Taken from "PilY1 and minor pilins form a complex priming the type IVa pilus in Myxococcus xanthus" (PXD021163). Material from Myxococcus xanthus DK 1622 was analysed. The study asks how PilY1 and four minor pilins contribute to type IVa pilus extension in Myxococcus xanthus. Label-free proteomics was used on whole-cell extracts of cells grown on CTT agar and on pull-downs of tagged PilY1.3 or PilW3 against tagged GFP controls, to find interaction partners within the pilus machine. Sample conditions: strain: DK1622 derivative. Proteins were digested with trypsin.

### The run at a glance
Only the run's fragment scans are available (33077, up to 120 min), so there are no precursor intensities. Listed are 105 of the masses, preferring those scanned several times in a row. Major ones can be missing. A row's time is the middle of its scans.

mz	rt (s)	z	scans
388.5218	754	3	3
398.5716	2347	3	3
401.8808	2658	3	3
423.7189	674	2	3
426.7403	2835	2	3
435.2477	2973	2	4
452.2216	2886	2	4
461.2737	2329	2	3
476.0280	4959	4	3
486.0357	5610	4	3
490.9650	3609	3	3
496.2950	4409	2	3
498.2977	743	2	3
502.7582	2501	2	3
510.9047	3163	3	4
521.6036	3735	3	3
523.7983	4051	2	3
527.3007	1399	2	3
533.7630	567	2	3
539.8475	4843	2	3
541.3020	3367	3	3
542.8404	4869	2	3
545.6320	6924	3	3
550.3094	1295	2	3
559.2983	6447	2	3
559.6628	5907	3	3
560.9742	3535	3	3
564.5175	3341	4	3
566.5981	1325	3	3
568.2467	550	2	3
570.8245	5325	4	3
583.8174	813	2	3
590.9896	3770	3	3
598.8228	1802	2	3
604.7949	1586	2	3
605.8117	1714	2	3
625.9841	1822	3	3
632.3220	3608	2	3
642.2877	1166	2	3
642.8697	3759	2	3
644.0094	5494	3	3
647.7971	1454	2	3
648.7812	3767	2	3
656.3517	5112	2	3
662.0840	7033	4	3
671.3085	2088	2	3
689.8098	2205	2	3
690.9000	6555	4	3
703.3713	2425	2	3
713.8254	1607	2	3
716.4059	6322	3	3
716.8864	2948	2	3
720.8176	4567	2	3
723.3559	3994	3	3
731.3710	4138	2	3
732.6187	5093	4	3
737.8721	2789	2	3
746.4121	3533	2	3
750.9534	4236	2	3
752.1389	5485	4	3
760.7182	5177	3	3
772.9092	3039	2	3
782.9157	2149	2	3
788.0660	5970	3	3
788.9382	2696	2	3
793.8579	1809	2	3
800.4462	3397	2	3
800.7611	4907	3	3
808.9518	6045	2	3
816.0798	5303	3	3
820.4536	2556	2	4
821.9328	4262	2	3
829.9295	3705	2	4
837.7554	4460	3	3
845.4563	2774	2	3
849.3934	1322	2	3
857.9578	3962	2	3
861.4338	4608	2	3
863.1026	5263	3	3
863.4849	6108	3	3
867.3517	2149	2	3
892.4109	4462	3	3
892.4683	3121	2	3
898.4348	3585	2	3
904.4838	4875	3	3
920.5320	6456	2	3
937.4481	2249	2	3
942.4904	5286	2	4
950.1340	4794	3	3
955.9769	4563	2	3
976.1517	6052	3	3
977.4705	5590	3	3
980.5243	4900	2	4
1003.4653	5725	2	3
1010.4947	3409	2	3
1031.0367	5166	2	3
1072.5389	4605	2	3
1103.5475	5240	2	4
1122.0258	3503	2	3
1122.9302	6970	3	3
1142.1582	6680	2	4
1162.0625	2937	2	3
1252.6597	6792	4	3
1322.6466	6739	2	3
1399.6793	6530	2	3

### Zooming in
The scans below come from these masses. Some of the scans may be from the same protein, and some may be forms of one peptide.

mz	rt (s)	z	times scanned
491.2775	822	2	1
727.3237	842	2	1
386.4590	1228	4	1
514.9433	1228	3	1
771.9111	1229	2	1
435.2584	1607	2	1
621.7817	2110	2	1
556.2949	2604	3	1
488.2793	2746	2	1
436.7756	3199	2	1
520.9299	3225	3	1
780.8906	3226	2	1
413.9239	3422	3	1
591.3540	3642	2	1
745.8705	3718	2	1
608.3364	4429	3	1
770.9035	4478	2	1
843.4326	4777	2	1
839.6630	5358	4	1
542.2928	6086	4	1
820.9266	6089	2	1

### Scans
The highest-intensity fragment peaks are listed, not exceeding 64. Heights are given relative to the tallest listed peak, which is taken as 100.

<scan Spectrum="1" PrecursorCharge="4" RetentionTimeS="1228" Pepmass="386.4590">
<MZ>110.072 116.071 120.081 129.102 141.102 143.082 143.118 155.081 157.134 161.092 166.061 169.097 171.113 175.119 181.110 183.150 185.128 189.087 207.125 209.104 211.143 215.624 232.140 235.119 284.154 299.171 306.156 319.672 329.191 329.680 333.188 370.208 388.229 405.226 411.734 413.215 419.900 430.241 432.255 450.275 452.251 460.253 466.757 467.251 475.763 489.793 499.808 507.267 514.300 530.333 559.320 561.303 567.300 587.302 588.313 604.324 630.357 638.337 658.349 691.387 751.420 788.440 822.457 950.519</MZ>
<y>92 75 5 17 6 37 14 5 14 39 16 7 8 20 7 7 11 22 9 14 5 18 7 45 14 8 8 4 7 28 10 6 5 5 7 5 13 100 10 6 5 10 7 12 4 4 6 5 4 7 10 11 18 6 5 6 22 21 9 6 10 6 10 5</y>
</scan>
Candidates:
  STPHAVQALAHPASR, 99%
From: Non-haem dioxygenase N-terminal domain-containing protein (MXAN_7307, Q1CW03)
Peaks accounted for: 110.072 -> immonium H, 141.102 -> internal PA-CO, 143.118 -> internal AV-CO, 157.134 -> internal AL-CO, 161.092 -> a2, 169.097 -> internal PA, 171.113 -> internal AV, 175.119 -> y1, 181.110 -> internal HA-CO, 185.128 -> internal AL, 189.087 -> b2, 207.125 -> internal PH-CO, 209.104 -> internal HA, 215.624 -> y4²⁺, 235.119 -> internal PH, 284.154 -> y5²⁺, 299.171 -> internal AVQ, 306.156 -> internal PHA, 319.672 -> y6²⁺, 333.188 -> y3, 370.208 -> internal AVQA, 405.226 -> internal PHAV, 411.734 -> y8²⁺, 413.215 -> y4-NH3, 419.900 -> y12³⁺, 430.241 -> y4, 452.251 -> y13³⁺, 466.757 -> y9-H2O²⁺, 467.251 -> y9-NH3²⁺, 475.763 -> y9²⁺, 567.300 -> y5, 604.324 -> internal PHAVQA, 638.337 -> y6, 751.420 -> y7, 822.457 -> y8, 950.519 -> y9

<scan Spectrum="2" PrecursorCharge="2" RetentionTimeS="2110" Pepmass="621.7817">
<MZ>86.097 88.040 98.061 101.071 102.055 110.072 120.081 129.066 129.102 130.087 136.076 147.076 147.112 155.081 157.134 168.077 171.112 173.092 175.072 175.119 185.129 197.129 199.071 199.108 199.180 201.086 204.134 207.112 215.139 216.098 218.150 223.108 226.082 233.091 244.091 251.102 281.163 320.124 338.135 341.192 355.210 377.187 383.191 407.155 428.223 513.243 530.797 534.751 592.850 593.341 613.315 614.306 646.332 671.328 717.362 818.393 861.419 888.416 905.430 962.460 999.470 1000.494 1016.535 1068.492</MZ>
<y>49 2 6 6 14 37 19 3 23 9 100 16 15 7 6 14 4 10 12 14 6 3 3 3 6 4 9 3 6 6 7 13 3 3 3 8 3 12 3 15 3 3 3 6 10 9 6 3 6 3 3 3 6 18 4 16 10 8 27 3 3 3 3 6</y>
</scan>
Candidates:
  SSYSFGWSHGK, 99%
From: Non-haem dioxygenase N-terminal domain-containing protein (MXAN_7307, Q1CW03)
Peaks accounted for: 110.072 -> immonium H, 120.081 -> immonium F, 129.102 -> y1-H2O, 130.087 -> y1-NH3, 136.076 -> immonium Y, 147.076 -> a2, 147.112 -> y1, 175.072 -> b2, 204.134 -> y2, 223.108 -> internal SY-CO, 233.091 -> internal SY-H2O, 251.102 -> internal SY, 320.124 -> b3-H2O, 338.135 -> b3, 341.192 -> y3, 407.155 -> b4-H2O, 428.223 -> y4, 534.751 -> y9²⁺, 614.306 -> y5, 671.328 -> y6, 818.393 -> y7, 905.430 -> y8, 1068.492 -> y9

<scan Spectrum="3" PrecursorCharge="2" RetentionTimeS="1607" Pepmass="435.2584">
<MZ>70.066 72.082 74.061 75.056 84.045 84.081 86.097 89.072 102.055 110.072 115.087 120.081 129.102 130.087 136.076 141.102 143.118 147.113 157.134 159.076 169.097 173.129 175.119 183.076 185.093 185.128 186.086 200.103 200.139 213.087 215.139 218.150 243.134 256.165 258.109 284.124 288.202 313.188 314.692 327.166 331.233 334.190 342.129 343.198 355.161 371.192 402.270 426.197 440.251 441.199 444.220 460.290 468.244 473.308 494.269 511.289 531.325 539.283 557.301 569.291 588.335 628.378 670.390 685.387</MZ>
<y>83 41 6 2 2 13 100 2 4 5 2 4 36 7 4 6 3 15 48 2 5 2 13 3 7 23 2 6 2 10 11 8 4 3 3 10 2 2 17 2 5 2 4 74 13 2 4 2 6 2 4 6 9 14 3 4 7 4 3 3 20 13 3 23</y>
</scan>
Candidates:
  LAPDAALAK, 99%
From: Non-haem dioxygenase N-terminal domain-containing protein (MXAN_7307, Q1CW03)
Peaks accounted for: 70.066 -> immonium P, 84.081 -> immonium K-NH3, 86.097 -> immonium L/I, 129.102 -> y1-H2O, 130.087 -> y1-NH3, 141.102 -> internal AP-CO, 147.113 -> y1, 157.134 -> a2, 169.097 -> internal AP, 185.093 -> internal PD-CO, 185.128 -> b2, 200.139 -> y2-H2O, 213.087 -> internal PD, 218.150 -> y2, 256.165 -> internal AAL, 258.109 -> internal DAA, 284.124 -> internal APD, 331.233 -> y3, 334.190 -> y7-H2O²⁺, 343.198 -> y7²⁺, 355.161 -> internal APDA, 371.192 -> internal DAAL, 402.270 -> y4, 440.251 -> a5, 468.244 -> b5, 473.308 -> y5, 511.289 -> a6, 539.283 -> b6, 588.335 -> y6, 685.387 -> y7

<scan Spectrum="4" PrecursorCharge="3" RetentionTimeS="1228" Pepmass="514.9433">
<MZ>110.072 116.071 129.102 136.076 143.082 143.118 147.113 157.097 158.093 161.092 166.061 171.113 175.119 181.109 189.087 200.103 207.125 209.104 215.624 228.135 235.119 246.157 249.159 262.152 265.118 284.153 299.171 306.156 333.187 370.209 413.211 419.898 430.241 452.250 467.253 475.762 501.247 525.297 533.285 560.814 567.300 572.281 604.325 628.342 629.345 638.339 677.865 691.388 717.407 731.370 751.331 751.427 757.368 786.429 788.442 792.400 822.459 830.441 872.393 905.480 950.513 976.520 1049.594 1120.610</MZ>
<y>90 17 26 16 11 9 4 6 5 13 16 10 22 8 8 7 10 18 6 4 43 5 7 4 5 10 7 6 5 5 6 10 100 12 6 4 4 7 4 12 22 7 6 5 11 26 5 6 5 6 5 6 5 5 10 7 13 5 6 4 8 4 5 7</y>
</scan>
Same neutral mass as scan 1, in a different charge state and at about the same time. Shared peaks include scan 1's y5²⁺, y6, y7, y8, y9, y9²⁺, y12³⁺ and y13³⁺.
Candidates:
  STPHAVQALAHPASR, 99%
From: Non-haem dioxygenase N-terminal domain-containing protein (MXAN_7307, Q1CW03)
Peaks accounted for: 110.072 -> immonium H, 143.118 -> internal AV-CO, 158.093 -> y1-NH3, 161.092 -> a2, 171.113 -> internal AV, 175.119 -> y1, 181.109 -> internal HA-CO, 189.087 -> b2, 200.103 -> internal QA, 207.125 -> internal PH-CO, 209.104 -> internal HA, 215.624 -> y4²⁺, 228.135 -> internal VQ, 235.119 -> internal PH, 262.152 -> y2, 284.153 -> y5²⁺, 299.171 -> internal AVQ, 306.156 -> internal PHA, 333.187 -> y3, 370.209 -> internal AVQA, 413.211 -> y4-NH3, 419.898 -> y12³⁺, 430.241 -> y4, 452.250 -> y13³⁺, 467.253 -> y9-NH3²⁺, 475.762 -> y9²⁺, 525.297 -> y10²⁺, 533.285 -> internal PHAVQ, 560.814 -> y11²⁺, 567.300 -> y5, 604.325 -> internal PHAVQA, 629.345 -> y12²⁺, 638.339 -> y6, 677.865 -> y13²⁺, 751.427 -> y7, 792.400 -> b8, 822.459 -> y8, 905.480 -> b9, 950.513 -> y9, 976.520 -> b10, 1049.594 -> y10

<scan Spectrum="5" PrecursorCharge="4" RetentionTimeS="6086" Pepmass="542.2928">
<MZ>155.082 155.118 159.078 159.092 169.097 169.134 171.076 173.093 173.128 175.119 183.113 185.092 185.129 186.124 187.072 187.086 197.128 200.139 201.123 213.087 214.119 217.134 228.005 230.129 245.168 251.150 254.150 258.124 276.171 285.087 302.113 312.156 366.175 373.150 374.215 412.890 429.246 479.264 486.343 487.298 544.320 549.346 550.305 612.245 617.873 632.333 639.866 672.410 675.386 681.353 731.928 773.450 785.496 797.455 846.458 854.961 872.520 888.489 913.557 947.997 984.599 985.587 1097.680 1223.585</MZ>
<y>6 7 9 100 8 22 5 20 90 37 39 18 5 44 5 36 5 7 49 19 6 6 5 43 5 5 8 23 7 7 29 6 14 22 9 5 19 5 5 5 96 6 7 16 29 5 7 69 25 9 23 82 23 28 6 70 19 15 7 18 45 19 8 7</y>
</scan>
Candidates:
  VTAWDMLDHLAQLKGLAQR, 99%
From: Multidrug ABC transporter ATP-binding protein (A0A1P8VQ76)
Peaks accounted for: 155.082 -> internal TA-H2O, 159.092 -> immonium W, 173.093 -> internal TA, 173.128 -> a2, 175.119 -> y1, 183.113 -> b2-H2O, 185.129 -> internal LA, 186.124 -> internal KG, 201.123 -> b2, 230.129 -> internal AW-CO, 251.150 -> internal HL, 254.150 -> b3-H2O, 258.124 -> internal AW, 302.113 -> internal WD, 366.175 -> internal LDH, 373.150 -> internal AWD, 374.215 -> y3, 479.264 -> internal LDHL, 487.298 -> y4, 544.320 -> y5, 549.346 -> y10²⁺, 617.873 -> y11²⁺, 632.333 -> y16³⁺, 672.410 -> y6, 675.386 -> y12²⁺, 731.928 -> y13²⁺, 785.496 -> y7, 797.455 -> y14²⁺, 854.961 -> y15²⁺, 913.557 -> y8, 947.997 -> y16²⁺, 984.599 -> y9, 1097.680 -> y10

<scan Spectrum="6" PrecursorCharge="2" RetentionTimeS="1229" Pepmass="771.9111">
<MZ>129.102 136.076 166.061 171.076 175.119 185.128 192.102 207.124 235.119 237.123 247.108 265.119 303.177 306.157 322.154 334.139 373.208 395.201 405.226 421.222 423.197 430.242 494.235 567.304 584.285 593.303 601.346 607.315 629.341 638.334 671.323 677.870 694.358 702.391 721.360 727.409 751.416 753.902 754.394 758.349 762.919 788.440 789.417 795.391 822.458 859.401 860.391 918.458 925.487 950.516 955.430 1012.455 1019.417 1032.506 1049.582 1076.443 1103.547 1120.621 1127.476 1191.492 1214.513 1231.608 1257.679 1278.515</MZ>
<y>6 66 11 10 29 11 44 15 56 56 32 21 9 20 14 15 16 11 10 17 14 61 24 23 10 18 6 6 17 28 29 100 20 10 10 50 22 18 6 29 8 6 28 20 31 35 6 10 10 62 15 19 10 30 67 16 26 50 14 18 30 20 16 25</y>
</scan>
The same neutral mass as scan 4, in a different charge state and at about the same time. Recurring here: scan 4's y5, y6, y7, y8, y9, y10, y12²⁺ and y13²⁺.
Candidates:
  STPHAVQALAHPASR, 99%
From: Non-haem dioxygenase N-terminal domain-containing protein (MXAN_7307, Q1CW03)
Peaks accounted for: 171.076 -> b2-H2O, 175.119 -> y1, 306.157 -> internal PHA, 395.201 -> a4, 405.226 -> internal PHAV, 423.197 -> b4, 430.242 -> y4, 494.235 -> b5, 567.304 -> y5, 593.303 -> b6, 629.341 -> y12²⁺, 638.334 -> y6, 677.870 -> y13²⁺, 721.360 -> b7, 751.416 -> y7, 822.458 -> y8, 950.516 -> y9, 1049.582 -> y10, 1120.621 -> y11, 1257.679 -> y12
Probably co-isolated: IAQQANESTANIGAR (2+, m/z 772.39): 185.128 -> b2, 303.177 -> y3, 702.391 -> y7, 789.417 -> y8, 918.458 -> y9, 1032.506 -> y10, 1103.547 -> y11, 1231.608 -> y12

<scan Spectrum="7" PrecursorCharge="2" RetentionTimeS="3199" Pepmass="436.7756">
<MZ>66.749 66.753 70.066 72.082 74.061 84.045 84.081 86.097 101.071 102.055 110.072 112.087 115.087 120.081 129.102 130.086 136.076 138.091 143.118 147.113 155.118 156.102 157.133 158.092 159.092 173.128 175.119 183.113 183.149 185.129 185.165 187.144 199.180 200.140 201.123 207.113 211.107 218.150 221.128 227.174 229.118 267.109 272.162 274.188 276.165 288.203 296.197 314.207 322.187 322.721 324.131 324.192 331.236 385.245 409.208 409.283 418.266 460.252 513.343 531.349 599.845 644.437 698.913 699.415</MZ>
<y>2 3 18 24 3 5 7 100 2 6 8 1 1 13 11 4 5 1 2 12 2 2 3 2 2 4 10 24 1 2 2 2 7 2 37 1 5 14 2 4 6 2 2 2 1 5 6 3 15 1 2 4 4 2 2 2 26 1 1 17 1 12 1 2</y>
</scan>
Candidates:
  EVLLSLAK, 99%
From: 3-deoxy-manno-octulosonate cytidylyltransferase (kdsB, Q1DDB3)
Peaks accounted for: 72.082 -> immonium V, 84.045 -> immonium E-H2O, 84.081 -> immonium K-NH3, 86.097 -> immonium L/I, 102.055 -> a1, 129.102 -> y1-H2O, 130.086 -> y1-NH3, 147.113 -> y1, 157.133 -> internal LA-CO, 185.129 -> internal LA, 199.180 -> internal LL-CO, 200.140 -> y2-H2O, 201.123 -> a2, 211.107 -> b2-H2O, 218.150 -> y2, 227.174 -> internal LL, 229.118 -> b2, 272.162 -> internal SLA, 314.207 -> a3, 322.721 -> y6²⁺, 324.192 -> b3-H2O, 331.236 -> y3, 385.245 -> internal LSLA, 418.266 -> y4, 513.343 -> y5-H2O, 531.349 -> y5, 644.437 -> y6

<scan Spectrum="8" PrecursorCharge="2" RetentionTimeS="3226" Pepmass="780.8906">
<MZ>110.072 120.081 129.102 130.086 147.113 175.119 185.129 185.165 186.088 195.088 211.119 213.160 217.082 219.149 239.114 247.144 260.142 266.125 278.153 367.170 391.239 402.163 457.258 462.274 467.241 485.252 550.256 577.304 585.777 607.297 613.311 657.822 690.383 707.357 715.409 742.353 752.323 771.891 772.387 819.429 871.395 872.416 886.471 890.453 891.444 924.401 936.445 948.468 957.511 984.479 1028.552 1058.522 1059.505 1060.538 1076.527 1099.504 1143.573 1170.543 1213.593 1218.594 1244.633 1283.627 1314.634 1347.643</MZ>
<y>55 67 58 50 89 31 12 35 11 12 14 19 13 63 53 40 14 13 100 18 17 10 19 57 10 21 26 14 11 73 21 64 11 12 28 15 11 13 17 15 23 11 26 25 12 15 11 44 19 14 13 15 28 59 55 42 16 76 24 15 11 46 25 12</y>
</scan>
Candidates:
  FVTHQEELDALMK, 99%
From: Multidrug ABC transporter ATP-binding protein (A0A1P8VQ76)
Peaks accounted for: 110.072 -> immonium H, 120.081 -> immonium F, 129.102 -> y1-H2O, 130.086 -> y1-NH3, 147.113 -> y1, 185.129 -> internal AL, 211.119 -> internal TH-CO, 219.149 -> a2, 239.114 -> internal TH, 247.144 -> b2, 260.142 -> y2-H2O, 266.125 -> internal HQ, 278.153 -> y2, 367.170 -> internal THQ, 391.239 -> y3, 457.258 -> a4, 462.274 -> y4, 467.241 -> b4-H2O, 485.252 -> b4, 550.256 -> b9²⁺, 577.304 -> y5, 585.777 -> b10²⁺, 607.297 -> y10²⁺, 613.311 -> b5, 657.822 -> y11²⁺, 690.383 -> y6, 707.357 -> y12²⁺, 742.353 -> b6, 771.891 -> p-H2O²⁺, 772.387 -> p-H2O²⁺ isotope, 819.429 -> y7, 871.395 -> b7, 948.468 -> y8, 984.479 -> b8, 1058.522 -> y9-H2O, 1059.505 -> y9-NH3, 1076.527 -> y9, 1099.504 -> b9, 1170.543 -> b10, 1213.593 -> y10, 1283.627 -> b11, 1314.634 -> y11
Probably co-isolated: VAFTDAAGNPLTQTR (2+, m/z 781.40): 175.119 -> y1, 715.409 -> y6, 886.471 -> y8, 957.511 -> y9, 1028.552 -> y10, 1143.573 -> y11

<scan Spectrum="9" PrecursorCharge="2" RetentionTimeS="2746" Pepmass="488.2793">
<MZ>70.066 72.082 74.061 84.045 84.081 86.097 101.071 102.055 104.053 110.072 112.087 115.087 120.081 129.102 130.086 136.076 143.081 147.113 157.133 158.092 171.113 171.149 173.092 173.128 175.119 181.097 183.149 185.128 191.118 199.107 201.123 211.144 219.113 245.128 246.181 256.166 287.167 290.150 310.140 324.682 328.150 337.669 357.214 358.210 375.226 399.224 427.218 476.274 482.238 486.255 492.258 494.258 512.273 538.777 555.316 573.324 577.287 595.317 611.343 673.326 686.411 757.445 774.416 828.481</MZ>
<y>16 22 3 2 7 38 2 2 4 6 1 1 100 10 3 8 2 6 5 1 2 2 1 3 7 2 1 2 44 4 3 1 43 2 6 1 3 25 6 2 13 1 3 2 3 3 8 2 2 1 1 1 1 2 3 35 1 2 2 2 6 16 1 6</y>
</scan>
Candidates:
  FAALPTEVK, 99%
From: Non-haem dioxygenase N-terminal domain-containing protein (MXAN_7307, Q1CW03)
Peaks accounted for: 70.066 -> immonium P, 72.082 -> immonium V, 74.061 -> immonium T, 84.045 -> immonium E-H2O, 84.081 -> immonium K-NH3, 86.097 -> immonium L/I, 102.055 -> immonium E, 115.087 -> internal AA-CO, 120.081 -> immonium F, 129.102 -> y1-H2O, 130.086 -> y1-NH3, 143.081 -> internal AA, 147.113 -> y1, 157.133 -> internal AL-CO, 171.113 -> internal PT-CO, 181.097 -> internal PT-H2O, 183.149 -> internal LP-CO, 185.128 -> internal AL, 191.118 -> a2, 199.107 -> internal PT, 211.144 -> internal LP, 219.113 -> b2, 246.181 -> y2, 256.166 -> internal AAL, 287.167 -> y5²⁺, 290.150 -> b3, 310.140 -> internal PTE-H2O, 328.150 -> internal PTE, 357.214 -> y3-H2O, 375.226 -> y3, 427.218 -> internal PTEV, 476.274 -> y4, 555.316 -> y5-H2O, 573.324 -> y5, 686.411 -> y6, 757.445 -> y7, 828.481 -> y8

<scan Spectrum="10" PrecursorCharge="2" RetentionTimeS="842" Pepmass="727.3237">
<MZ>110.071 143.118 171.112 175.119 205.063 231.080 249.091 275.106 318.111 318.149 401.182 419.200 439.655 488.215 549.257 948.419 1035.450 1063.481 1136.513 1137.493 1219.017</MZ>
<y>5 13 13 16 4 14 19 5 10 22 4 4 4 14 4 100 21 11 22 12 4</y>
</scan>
Candidates:
  AVM(+15.99)TSPAC(+57.02)ATGTDR, 90%
From: 3-deoxy-manno-octulosonate cytidylyltransferase (kdsB, Q1DDB3)
Peaks accounted for: 143.118 -> a2, 171.112 -> b2, 175.119 -> y1, 231.080 -> internal M(+15.99)T-H2O, 249.091 -> internal M(+15.99)T, 318.149 -> b3, 401.182 -> b4-H2O, 419.200 -> b4, 488.215 -> b5-H2O, 549.257 -> y5, 948.419 -> y9, 1035.450 -> y10, 1136.513 -> y11

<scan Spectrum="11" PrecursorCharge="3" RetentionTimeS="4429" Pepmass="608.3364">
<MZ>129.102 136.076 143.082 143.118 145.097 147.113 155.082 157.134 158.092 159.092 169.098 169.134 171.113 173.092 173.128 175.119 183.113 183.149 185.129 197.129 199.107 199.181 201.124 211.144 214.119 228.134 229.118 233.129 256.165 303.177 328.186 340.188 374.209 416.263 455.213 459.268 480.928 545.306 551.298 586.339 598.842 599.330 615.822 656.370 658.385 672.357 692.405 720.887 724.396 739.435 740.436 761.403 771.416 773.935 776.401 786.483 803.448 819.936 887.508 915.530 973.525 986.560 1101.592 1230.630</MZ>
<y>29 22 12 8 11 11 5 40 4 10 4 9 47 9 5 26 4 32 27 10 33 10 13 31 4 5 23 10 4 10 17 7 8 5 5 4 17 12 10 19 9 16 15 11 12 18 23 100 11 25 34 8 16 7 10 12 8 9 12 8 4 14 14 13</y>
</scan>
Candidates:
  LAPTPLEDAEKLEQLR, 99%
From: 3-deoxy-manno-octulosonate cytidylyltransferase (kdsB, Q1DDB3)
Peaks accounted for: 157.134 -> a2, 158.092 -> y1-NH3, 175.119 -> y1, 185.129 -> b2, 340.188 -> internal PLE, 416.263 -> y3, 455.213 -> internal PLED, 545.306 -> y4, 551.298 -> y9²⁺, 615.822 -> y10²⁺, 658.385 -> y5, 672.357 -> y11²⁺, 720.887 -> y12²⁺, 771.416 -> y13²⁺, 786.483 -> y6, 819.936 -> y14²⁺, 915.530 -> y7, 986.560 -> y8, 1101.592 -> y9, 1230.630 -> y10

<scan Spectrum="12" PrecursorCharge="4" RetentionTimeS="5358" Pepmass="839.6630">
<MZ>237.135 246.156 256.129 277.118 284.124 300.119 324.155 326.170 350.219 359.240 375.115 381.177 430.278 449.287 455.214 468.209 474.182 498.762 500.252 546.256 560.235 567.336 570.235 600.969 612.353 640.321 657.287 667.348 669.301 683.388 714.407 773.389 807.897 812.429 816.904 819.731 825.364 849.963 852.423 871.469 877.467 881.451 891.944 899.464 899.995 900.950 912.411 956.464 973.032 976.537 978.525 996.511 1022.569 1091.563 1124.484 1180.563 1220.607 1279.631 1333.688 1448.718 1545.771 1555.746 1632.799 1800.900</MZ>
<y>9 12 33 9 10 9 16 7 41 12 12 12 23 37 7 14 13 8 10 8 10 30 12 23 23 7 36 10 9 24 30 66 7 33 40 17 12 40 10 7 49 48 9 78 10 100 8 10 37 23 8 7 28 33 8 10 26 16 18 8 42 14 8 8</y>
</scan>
Candidates:
  LVHVYAESPPEGFEPASPDLEDVYFHALAR, 99%
From: Multidrug ABC transporter ATP-binding protein (A0A1P8VQ76)
Peaks accounted for: 237.135 -> internal VH, 246.156 -> y2, 256.129 -> internal PAS, 277.118 -> internal FE, 284.124 -> internal PEG, 300.119 -> internal SPD, 324.155 -> internal PPE, 326.170 -> internal PDL, 350.219 -> b3, 359.240 -> y3, 381.177 -> internal PPEG, 430.278 -> y4, 449.287 -> b4, 455.214 -> internal PDLE, 468.209 -> internal PASPD, 498.762 -> b9²⁺, 560.235 -> internal PEGFE, 567.336 -> y5, 600.969 -> y16³⁺, 612.353 -> b5, 640.321 -> b12²⁺, 657.287 -> internal PPEGFE, 667.348 -> y11²⁺, 683.388 -> b6, 714.407 -> y6, 773.389 -> y13²⁺, 807.897 -> y14-H2O²⁺, 812.429 -> b7, 816.904 -> y14²⁺, 819.731 -> y22³⁺, 852.423 -> y15²⁺, 871.469 -> a8, 877.467 -> y7, 881.451 -> b8-H2O, 891.944 -> y16-H2O²⁺, 899.464 -> b8, 900.950 -> y16²⁺, 956.464 -> y17-H2O²⁺, 976.537 -> y8, 996.511 -> b9, 1091.563 -> y9, 1180.563 -> y21²⁺, 1220.607 -> y10, 1279.631 -> b12, 1333.688 -> y11, 1448.718 -> y12, 1545.771 -> y13, 1555.746 -> b14, 1632.799 -> y14, 1800.900 -> y16

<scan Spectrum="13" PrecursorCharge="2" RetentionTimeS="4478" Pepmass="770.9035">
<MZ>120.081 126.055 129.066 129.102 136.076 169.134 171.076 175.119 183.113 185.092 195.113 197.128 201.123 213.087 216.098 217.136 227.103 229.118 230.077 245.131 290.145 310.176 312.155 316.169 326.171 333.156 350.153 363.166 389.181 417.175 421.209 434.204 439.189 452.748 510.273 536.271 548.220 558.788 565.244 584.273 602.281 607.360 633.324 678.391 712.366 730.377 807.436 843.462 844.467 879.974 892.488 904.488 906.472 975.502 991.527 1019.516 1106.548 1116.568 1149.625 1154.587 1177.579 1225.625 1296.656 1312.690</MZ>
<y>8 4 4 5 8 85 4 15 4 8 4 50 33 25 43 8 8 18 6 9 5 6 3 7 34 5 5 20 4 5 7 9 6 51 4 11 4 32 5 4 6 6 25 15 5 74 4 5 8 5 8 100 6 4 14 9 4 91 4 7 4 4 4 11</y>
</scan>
Candidates:
  DIPVPDPEAGLYVR, 99%
From: Non-haem dioxygenase N-terminal domain-containing protein (MXAN_7307, Q1CW03)
Peaks accounted for: 129.066 -> internal AG, 136.076 -> immonium Y, 169.134 -> internal PV-CO, 175.119 -> y1, 185.092 -> internal PD-CO, 197.128 -> internal PV, 201.123 -> a2, 213.087 -> internal PD, 227.103 -> internal PE, 229.118 -> b2, 312.155 -> internal VPD, 326.171 -> b3, 452.748 -> y8²⁺, 558.788 -> y10²⁺, 607.360 -> y5, 678.391 -> y6, 807.436 -> y7, 904.488 -> y8, 1019.516 -> y9, 1116.568 -> y10, 1312.690 -> y12
Probably co-isolated: TNFAMMIPPPEYK (2+, m/z 769.87): 216.098 -> b2, 310.176 -> y2, 363.166 -> b3, 434.204 -> b4, 536.271 -> y4, 565.244 -> b5, 633.324 -> y5, 730.377 -> y6, 843.462 -> y7

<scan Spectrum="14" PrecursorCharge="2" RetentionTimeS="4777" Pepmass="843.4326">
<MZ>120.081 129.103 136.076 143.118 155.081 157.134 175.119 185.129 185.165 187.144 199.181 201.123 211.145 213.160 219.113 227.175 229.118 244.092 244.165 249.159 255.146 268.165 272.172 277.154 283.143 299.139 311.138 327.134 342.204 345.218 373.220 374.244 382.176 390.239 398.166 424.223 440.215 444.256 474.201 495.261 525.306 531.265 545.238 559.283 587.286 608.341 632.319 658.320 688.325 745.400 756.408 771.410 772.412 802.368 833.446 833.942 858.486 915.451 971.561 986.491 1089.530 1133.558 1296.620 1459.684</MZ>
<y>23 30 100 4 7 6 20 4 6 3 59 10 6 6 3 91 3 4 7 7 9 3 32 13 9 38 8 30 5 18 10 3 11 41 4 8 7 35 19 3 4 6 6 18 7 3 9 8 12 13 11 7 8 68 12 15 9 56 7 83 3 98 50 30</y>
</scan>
Candidates:
  LLYYFAINEDATPR, 99%
From: Non-haem dioxygenase N-terminal domain-containing protein (MXAN_7307, Q1CW03)
Peaks accounted for: 120.081 -> immonium F, 136.076 -> immonium Y, 157.134 -> internal AI-CO, 175.119 -> y1, 185.129 -> internal AI, 199.181 -> a2, 219.113 -> internal FA, 227.175 -> b2, 244.092 -> internal NE, 249.159 -> internal LY-CO, 255.146 -> y2-NH3, 272.172 -> y2, 277.154 -> internal LY, 283.143 -> internal YF-CO, 299.139 -> internal YY-CO, 311.138 -> internal YF, 327.134 -> internal YY, 373.220 -> y3, 382.176 -> internal YFA, 390.239 -> b3, 440.215 -> internal LYY, 444.256 -> y4, 474.201 -> internal YYF, 495.261 -> internal YFAI, 545.238 -> internal YYFA, 559.283 -> y5, 587.286 -> internal LYYF, 688.325 -> y6, 771.410 -> b6, 802.368 -> y7, 915.451 -> y8, 986.491 -> y9, 1133.558 -> y10, 1296.620 -> y11, 1459.684 -> y12

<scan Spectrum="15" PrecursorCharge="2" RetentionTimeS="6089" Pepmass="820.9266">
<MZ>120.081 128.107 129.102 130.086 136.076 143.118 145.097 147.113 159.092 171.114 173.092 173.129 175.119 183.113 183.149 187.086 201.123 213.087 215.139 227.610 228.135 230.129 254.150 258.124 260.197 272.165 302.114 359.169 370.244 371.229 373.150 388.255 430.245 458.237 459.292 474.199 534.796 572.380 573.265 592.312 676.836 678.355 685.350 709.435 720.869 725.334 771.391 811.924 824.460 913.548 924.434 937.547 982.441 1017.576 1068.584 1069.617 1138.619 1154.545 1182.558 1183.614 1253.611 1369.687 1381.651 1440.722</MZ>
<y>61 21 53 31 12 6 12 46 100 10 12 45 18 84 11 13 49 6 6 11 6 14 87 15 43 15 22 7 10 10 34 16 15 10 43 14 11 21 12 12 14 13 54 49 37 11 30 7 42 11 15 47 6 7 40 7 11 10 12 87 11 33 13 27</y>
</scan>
Relative to scan 5, the neutral mass is about 525.30 Da lighter. The peaks in common include scan 5's b2. Shifted by that mass, divided by the ion's charge: scan 5's y7 to 260.197 (y2 here), y8 to 388.255 (y3 here), y9 to 459.292 (y4 here), y10 to 572.380 (y5 here), y14²⁺ to 534.796 (y9²⁺ here).
Candidates:
  VTAWDMLDHLAQLK, 99%
From: Multidrug ABC transporter ATP-binding protein (A0A1P8VQ76)
Peaks accounted for: 129.102 -> y1-H2O, 130.086 -> y1-NH3, 145.097 -> internal TA-CO, 147.113 -> y1, 159.092 -> immonium W, 173.092 -> internal TA, 173.129 -> a2, 183.113 -> b2-H2O, 201.123 -> b2, 230.129 -> internal AW-CO, 254.150 -> b3-H2O, 258.124 -> internal AW, 260.197 -> y2, 302.114 -> internal WD, 359.169 -> internal TAW, 370.244 -> y3-H2O, 371.229 -> y3-NH3, 373.150 -> internal AWD, 388.255 -> y3, 430.245 -> a4, 458.237 -> b4, 459.292 -> y4, 474.199 -> internal TAWD, 534.796 -> y9²⁺, 572.380 -> y5, 573.265 -> b5, 592.312 -> y10²⁺, 676.836 -> y11-NH3²⁺, 685.350 -> y11²⁺, 709.435 -> y6, 720.869 -> y12²⁺, 771.391 -> y13²⁺, 811.924 -> p-H2O²⁺, 824.460 -> y7, 937.547 -> y8, 1068.584 -> y9, 1182.558 -> b10, 1183.614 -> y10, 1369.687 -> y11, 1381.651 -> b12, 1440.722 -> y12

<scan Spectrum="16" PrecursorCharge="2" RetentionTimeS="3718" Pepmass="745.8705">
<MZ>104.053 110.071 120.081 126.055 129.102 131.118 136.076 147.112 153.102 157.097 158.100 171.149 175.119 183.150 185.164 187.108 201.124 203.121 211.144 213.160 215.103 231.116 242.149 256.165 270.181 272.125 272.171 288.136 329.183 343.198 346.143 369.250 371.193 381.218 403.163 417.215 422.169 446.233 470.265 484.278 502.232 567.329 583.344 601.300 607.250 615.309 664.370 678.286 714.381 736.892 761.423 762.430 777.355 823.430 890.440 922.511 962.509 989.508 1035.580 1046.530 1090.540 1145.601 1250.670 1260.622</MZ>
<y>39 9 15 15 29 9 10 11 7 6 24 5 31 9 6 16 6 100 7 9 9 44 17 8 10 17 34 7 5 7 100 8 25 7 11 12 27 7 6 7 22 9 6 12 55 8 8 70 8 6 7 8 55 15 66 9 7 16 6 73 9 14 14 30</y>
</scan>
Candidates:
  MVDVGVLVAGQC(+57.02)DK, 99%
From: Non-haem dioxygenase N-terminal domain-containing protein (MXAN_7307, Q1CW03)
Peaks accounted for: 104.053 -> immonium M, 129.102 -> y1-H2O, 147.112 -> y1, 157.097 -> internal VG, 185.164 -> internal VL-CO, 187.108 -> internal VD-CO, 203.121 -> a2, 213.160 -> internal VL, 215.103 -> internal VD, 231.116 -> b2, 256.165 -> internal VGV, 270.181 -> internal GVL, 272.125 -> internal DVG, 346.143 -> b3, 369.250 -> internal VGVL, 371.193 -> internal VDVG, 422.169 -> y3, 502.232 -> b5, 601.300 -> b6, 607.250 -> y5, 678.286 -> y6, 714.381 -> b7, 777.355 -> y7, 890.440 -> y8, 989.508 -> y9, 1046.530 -> y10, 1145.601 -> y11, 1260.622 -> y12

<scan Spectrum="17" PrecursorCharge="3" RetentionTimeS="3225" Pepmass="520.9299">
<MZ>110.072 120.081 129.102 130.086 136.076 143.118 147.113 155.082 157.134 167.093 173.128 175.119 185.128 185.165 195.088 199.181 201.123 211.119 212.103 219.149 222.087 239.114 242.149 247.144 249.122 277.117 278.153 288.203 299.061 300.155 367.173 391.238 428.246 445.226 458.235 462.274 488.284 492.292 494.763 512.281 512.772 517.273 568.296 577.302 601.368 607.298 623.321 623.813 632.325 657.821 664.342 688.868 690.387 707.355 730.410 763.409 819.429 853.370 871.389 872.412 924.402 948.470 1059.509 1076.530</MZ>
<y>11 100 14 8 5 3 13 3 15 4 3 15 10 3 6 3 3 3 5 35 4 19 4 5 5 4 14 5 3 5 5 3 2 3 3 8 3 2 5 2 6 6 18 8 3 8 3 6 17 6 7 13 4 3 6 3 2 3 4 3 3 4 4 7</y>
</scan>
Same neutral mass as scan 8, at another charge and at about the same time. Recurring here: that scan's y5, y6, y7, y8, y9, y10²⁺, y11²⁺ and y12²⁺.
Candidates:
  FVTHQEELDALMK, 99%
From: Multidrug ABC transporter ATP-binding protein (A0A1P8VQ76)
Peaks accounted for: 110.072 -> immonium H, 120.081 -> immonium F, 129.102 -> y1-H2O, 130.086 -> y1-NH3, 147.113 -> y1, 157.134 -> internal AL-CO, 173.128 -> internal VT-CO, 185.128 -> internal AL, 201.123 -> internal VT, 211.119 -> internal TH-CO, 219.149 -> a2, 239.114 -> internal TH, 247.144 -> b2, 278.153 -> y2, 300.155 -> internal LDA, 367.173 -> internal THQ, 391.238 -> y3, 462.274 -> y4, 577.302 -> y5, 607.298 -> y10²⁺, 657.821 -> y11²⁺, 690.387 -> y6, 707.355 -> y12²⁺, 819.429 -> y7, 871.389 -> b7, 948.470 -> y8, 1059.509 -> y9-NH3, 1076.530 -> y9

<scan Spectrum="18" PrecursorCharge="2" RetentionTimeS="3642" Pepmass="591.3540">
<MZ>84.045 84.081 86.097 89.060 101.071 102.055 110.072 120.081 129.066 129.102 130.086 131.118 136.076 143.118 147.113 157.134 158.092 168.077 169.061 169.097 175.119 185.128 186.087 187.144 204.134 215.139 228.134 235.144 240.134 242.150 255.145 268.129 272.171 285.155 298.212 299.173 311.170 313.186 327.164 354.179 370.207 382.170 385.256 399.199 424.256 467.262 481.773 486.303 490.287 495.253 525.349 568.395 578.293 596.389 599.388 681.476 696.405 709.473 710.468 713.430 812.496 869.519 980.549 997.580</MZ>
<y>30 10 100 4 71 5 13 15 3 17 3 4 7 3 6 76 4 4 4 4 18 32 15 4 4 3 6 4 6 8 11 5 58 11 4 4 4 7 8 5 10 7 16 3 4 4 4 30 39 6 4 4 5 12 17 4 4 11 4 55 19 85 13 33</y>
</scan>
Candidates:
  ALQGVNLTIPR, 99%
From: Multidrug ABC transporter ATP-binding protein (A0A1P8VQ76)
Peaks accounted for: 84.045 -> immonium Q-NH3, 86.097 -> immonium L/I, 101.071 -> immonium Q, 157.134 -> a2, 158.092 -> y1-NH3, 175.119 -> y1, 185.128 -> b2, 186.087 -> internal QG, 187.144 -> internal LT-CO, 215.139 -> internal LT, 228.134 -> internal NL, 242.150 -> internal LQ, 255.145 -> y2-NH3, 272.171 -> y2, 285.155 -> internal QGV, 299.173 -> internal LQG, 313.186 -> b3, 370.207 -> b4, 385.256 -> y3, 399.199 -> internal QGVN, 486.303 -> y4, 490.287 -> y9-H2O²⁺, 599.388 -> y5, 696.405 -> b7, 713.430 -> y6, 812.496 -> y7, 869.519 -> y8, 980.549 -> y9-NH3, 997.580 -> y9

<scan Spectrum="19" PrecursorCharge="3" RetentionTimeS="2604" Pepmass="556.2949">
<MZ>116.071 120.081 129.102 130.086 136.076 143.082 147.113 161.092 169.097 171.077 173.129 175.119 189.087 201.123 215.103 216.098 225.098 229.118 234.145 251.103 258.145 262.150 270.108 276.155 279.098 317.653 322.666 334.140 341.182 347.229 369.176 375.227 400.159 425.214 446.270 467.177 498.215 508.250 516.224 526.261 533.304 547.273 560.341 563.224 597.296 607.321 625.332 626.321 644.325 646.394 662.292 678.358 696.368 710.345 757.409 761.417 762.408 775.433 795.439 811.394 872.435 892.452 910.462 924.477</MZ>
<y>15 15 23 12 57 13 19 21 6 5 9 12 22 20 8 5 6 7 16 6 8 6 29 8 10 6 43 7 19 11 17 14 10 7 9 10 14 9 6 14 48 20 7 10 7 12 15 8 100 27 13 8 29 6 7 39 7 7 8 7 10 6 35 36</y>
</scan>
Candidates:
  VTSHTVAVDLPGDVEK, 99%
From: 3-deoxy-manno-octulosonate cytidylyltransferase (kdsB, Q1DDB3)
Peaks accounted for: 129.102 -> y1-H2O, 130.086 -> y1-NH3, 147.113 -> y1, 161.092 -> internal TS-CO, 171.077 -> internal TS-H2O, 173.129 -> a2, 189.087 -> internal TS, 201.123 -> b2, 215.103 -> internal VD, 225.098 -> internal SH, 229.118 -> internal DL, 258.145 -> y2-H2O, 270.108 -> internal PGD, 276.155 -> y2, 322.666 -> y6²⁺, 369.176 -> internal PGDV, 375.227 -> y3, 425.214 -> b4, 508.250 -> b5-H2O, 526.261 -> b5, 547.273 -> y5, 607.321 -> b6-H2O, 625.332 -> b6, 644.325 -> y6, 678.358 -> b7-H2O, 696.368 -> b7, 757.409 -> y7, 795.439 -> b8, 872.435 -> y8, 892.452 -> b9-H2O, 910.462 -> b9

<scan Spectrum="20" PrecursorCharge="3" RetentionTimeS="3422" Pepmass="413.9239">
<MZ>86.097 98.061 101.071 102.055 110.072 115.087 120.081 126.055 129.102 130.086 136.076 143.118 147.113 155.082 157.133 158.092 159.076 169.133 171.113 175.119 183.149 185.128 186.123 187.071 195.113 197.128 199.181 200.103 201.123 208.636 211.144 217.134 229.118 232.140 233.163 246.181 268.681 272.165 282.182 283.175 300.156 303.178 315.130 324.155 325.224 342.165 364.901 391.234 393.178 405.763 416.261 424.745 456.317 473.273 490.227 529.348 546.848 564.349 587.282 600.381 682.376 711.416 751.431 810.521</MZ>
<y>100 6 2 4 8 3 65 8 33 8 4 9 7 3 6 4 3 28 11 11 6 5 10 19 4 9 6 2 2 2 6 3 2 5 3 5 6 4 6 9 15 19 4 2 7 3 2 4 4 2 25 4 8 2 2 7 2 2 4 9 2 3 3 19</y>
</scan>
Candidates:
  FPGKPLAIIAGR, 99%
From: 3-deoxy-manno-octulosonate cytidylyltransferase (kdsB, Q1DDB3)
Peaks accounted for: 86.097 -> immonium L/I, 120.081 -> immonium F, 155.082 -> internal PG, 157.133 -> internal LA-CO, 158.092 -> y1-NH3, 175.119 -> y1, 183.149 -> internal PL-CO, 185.128 -> internal LA, 186.123 -> internal GK, 208.636 -> y4²⁺, 211.144 -> internal PL, 217.134 -> a2, 232.140 -> y2, 282.182 -> internal PLA, 283.175 -> internal PGK, 303.178 -> y3, 364.901 -> y11³⁺, 405.763 -> y8²⁺, 416.261 -> y4, 529.348 -> y5, 546.848 -> y11²⁺, 564.349 -> internal PGKPLA, 600.381 -> y6, 711.416 -> b7, 810.521 -> y8

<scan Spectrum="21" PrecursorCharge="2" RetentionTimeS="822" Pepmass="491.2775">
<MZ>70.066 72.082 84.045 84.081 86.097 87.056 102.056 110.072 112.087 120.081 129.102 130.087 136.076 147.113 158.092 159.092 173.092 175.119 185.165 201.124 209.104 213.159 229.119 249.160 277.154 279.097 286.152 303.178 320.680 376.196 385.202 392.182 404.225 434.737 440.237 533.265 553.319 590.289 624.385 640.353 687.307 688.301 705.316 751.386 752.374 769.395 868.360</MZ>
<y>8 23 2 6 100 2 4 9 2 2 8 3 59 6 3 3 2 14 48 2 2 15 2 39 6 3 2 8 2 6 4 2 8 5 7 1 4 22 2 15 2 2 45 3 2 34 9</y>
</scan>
Candidates:
  LVESLHQR, 99%
From: Multidrug ABC transporter ATP-binding protein (A0A1P8VQ76)
Peaks accounted for: 72.082 -> immonium V, 84.045 -> immonium E-H2O, 86.097 -> immonium L/I, 102.056 -> immonium E, 110.072 -> immonium H, 112.087 -> immonium R-NH3, 158.092 -> y1-NH3, 175.119 -> y1, 185.165 -> a2, 201.124 -> internal SL, 213.159 -> b2, 229.119 -> internal VE, 286.152 -> y2-NH3, 303.178 -> y2, 320.680 -> y5²⁺, 376.196 -> y6-H2O²⁺, 385.202 -> y6²⁺, 404.225 -> b7²⁺, 434.737 -> y7²⁺, 440.237 -> y3, 553.319 -> y4, 640.353 -> y5, 751.386 -> y6-H2O, 752.374 -> y6-NH3, 769.395 -> y6
Probably co-isolated: LYDGETAGR (2+, m/z 491.24): 277.154 -> b2, 392.182 -> b3, 533.265 -> y5, 590.289 -> y6, 705.316 -> y7

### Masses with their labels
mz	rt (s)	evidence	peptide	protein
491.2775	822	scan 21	LVESLHQR	Multidrug ABC transporter ATP-binding protein (A0A1P8VQ76)
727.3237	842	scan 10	AVM(+15.99)TSPAC(+57.02)ATGTDR	kdsB
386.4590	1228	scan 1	STPHAVQALAHPASR	Non-haem dioxygenase N-terminal domain-containing protein (Q1CW03)
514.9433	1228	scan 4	STPHAVQALAHPASR	Non-haem dioxygenase N-terminal domain-containing protein (Q1CW03)
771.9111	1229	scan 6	STPHAVQALAHPASR	Non-haem dioxygenase N-terminal domain-containing protein (Q1CW03)
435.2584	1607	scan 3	LAPDAALAK	Non-haem dioxygenase N-terminal domain-containing protein (Q1CW03)
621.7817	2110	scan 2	SSYSFGWSHGK	Non-haem dioxygenase N-terminal domain-containing protein (Q1CW03)
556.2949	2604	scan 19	VTSHTVAVDLPGDVEK	kdsB
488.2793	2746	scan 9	FAALPTEVK	Non-haem dioxygenase N-terminal domain-containing protein (Q1CW03)
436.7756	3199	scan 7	EVLLSLAK	kdsB
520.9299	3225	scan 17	FVTHQEELDALMK	Multidrug ABC transporter ATP-binding protein (A0A1P8VQ76)
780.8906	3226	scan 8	FVTHQEELDALMK	Multidrug ABC transporter ATP-binding protein (A0A1P8VQ76)
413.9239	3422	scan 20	FPGKPLAIIAGR	kdsB
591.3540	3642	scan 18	ALQGVNLTIPR	Multidrug ABC transporter ATP-binding protein (A0A1P8VQ76)
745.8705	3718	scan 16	MVDVGVLVAGQC(+57.02)DK	Non-haem dioxygenase N-terminal domain-containing protein (Q1CW03)
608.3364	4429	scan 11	LAPTPLEDAEKLEQLR	kdsB
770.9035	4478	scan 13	DIPVPDPEAGLYVR	Non-haem dioxygenase N-terminal domain-containing protein (Q1CW03)
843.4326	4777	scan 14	LLYYFAINEDATPR	Non-haem dioxygenase N-terminal domain-containing protein (Q1CW03)
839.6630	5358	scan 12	LVHVYAESPPEGFEPASPDLEDVYFHALAR	Multidrug ABC transporter ATP-binding protein (A0A1P8VQ76)
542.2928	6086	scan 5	VTAWDMLDHLAQLKGLAQR	Multidrug ABC transporter ATP-binding protein (A0A1P8VQ76)
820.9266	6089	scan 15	VTAWDMLDHLAQLK	Multidrug ABC transporter ATP-binding protein (A0A1P8VQ76)

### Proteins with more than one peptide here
- Scans 1, 2, 3, 4, 6, 9, 13, 14 and 16: 7 peptides of Non-haem dioxygenase N-terminal domain-containing protein (MXAN_7307, Q1CW03). These scans cover residues 160-168, 176-186, 248-261, 271-279, 291-304, 341-354 and 388-402 of its 459 residues.
- Scans 5, 8, 12, 15, 17, 18 and 21: 6 peptides of Multidrug ABC transporter ATP-binding protein (A0A1P8VQ76). These scans cover residues 38-48, 110-128, 240-247, 252-264 and 279-308 of its 313 residues.
- Scans 7, 10, 11, 19 and 20: 5 peptides of 3-deoxy-manno-octulosonate cytidylyltransferase (kdsB, Q1DDB3). These scans cover residues 19-30, 69-82, 185-208 and 221-236 of its 246 residues.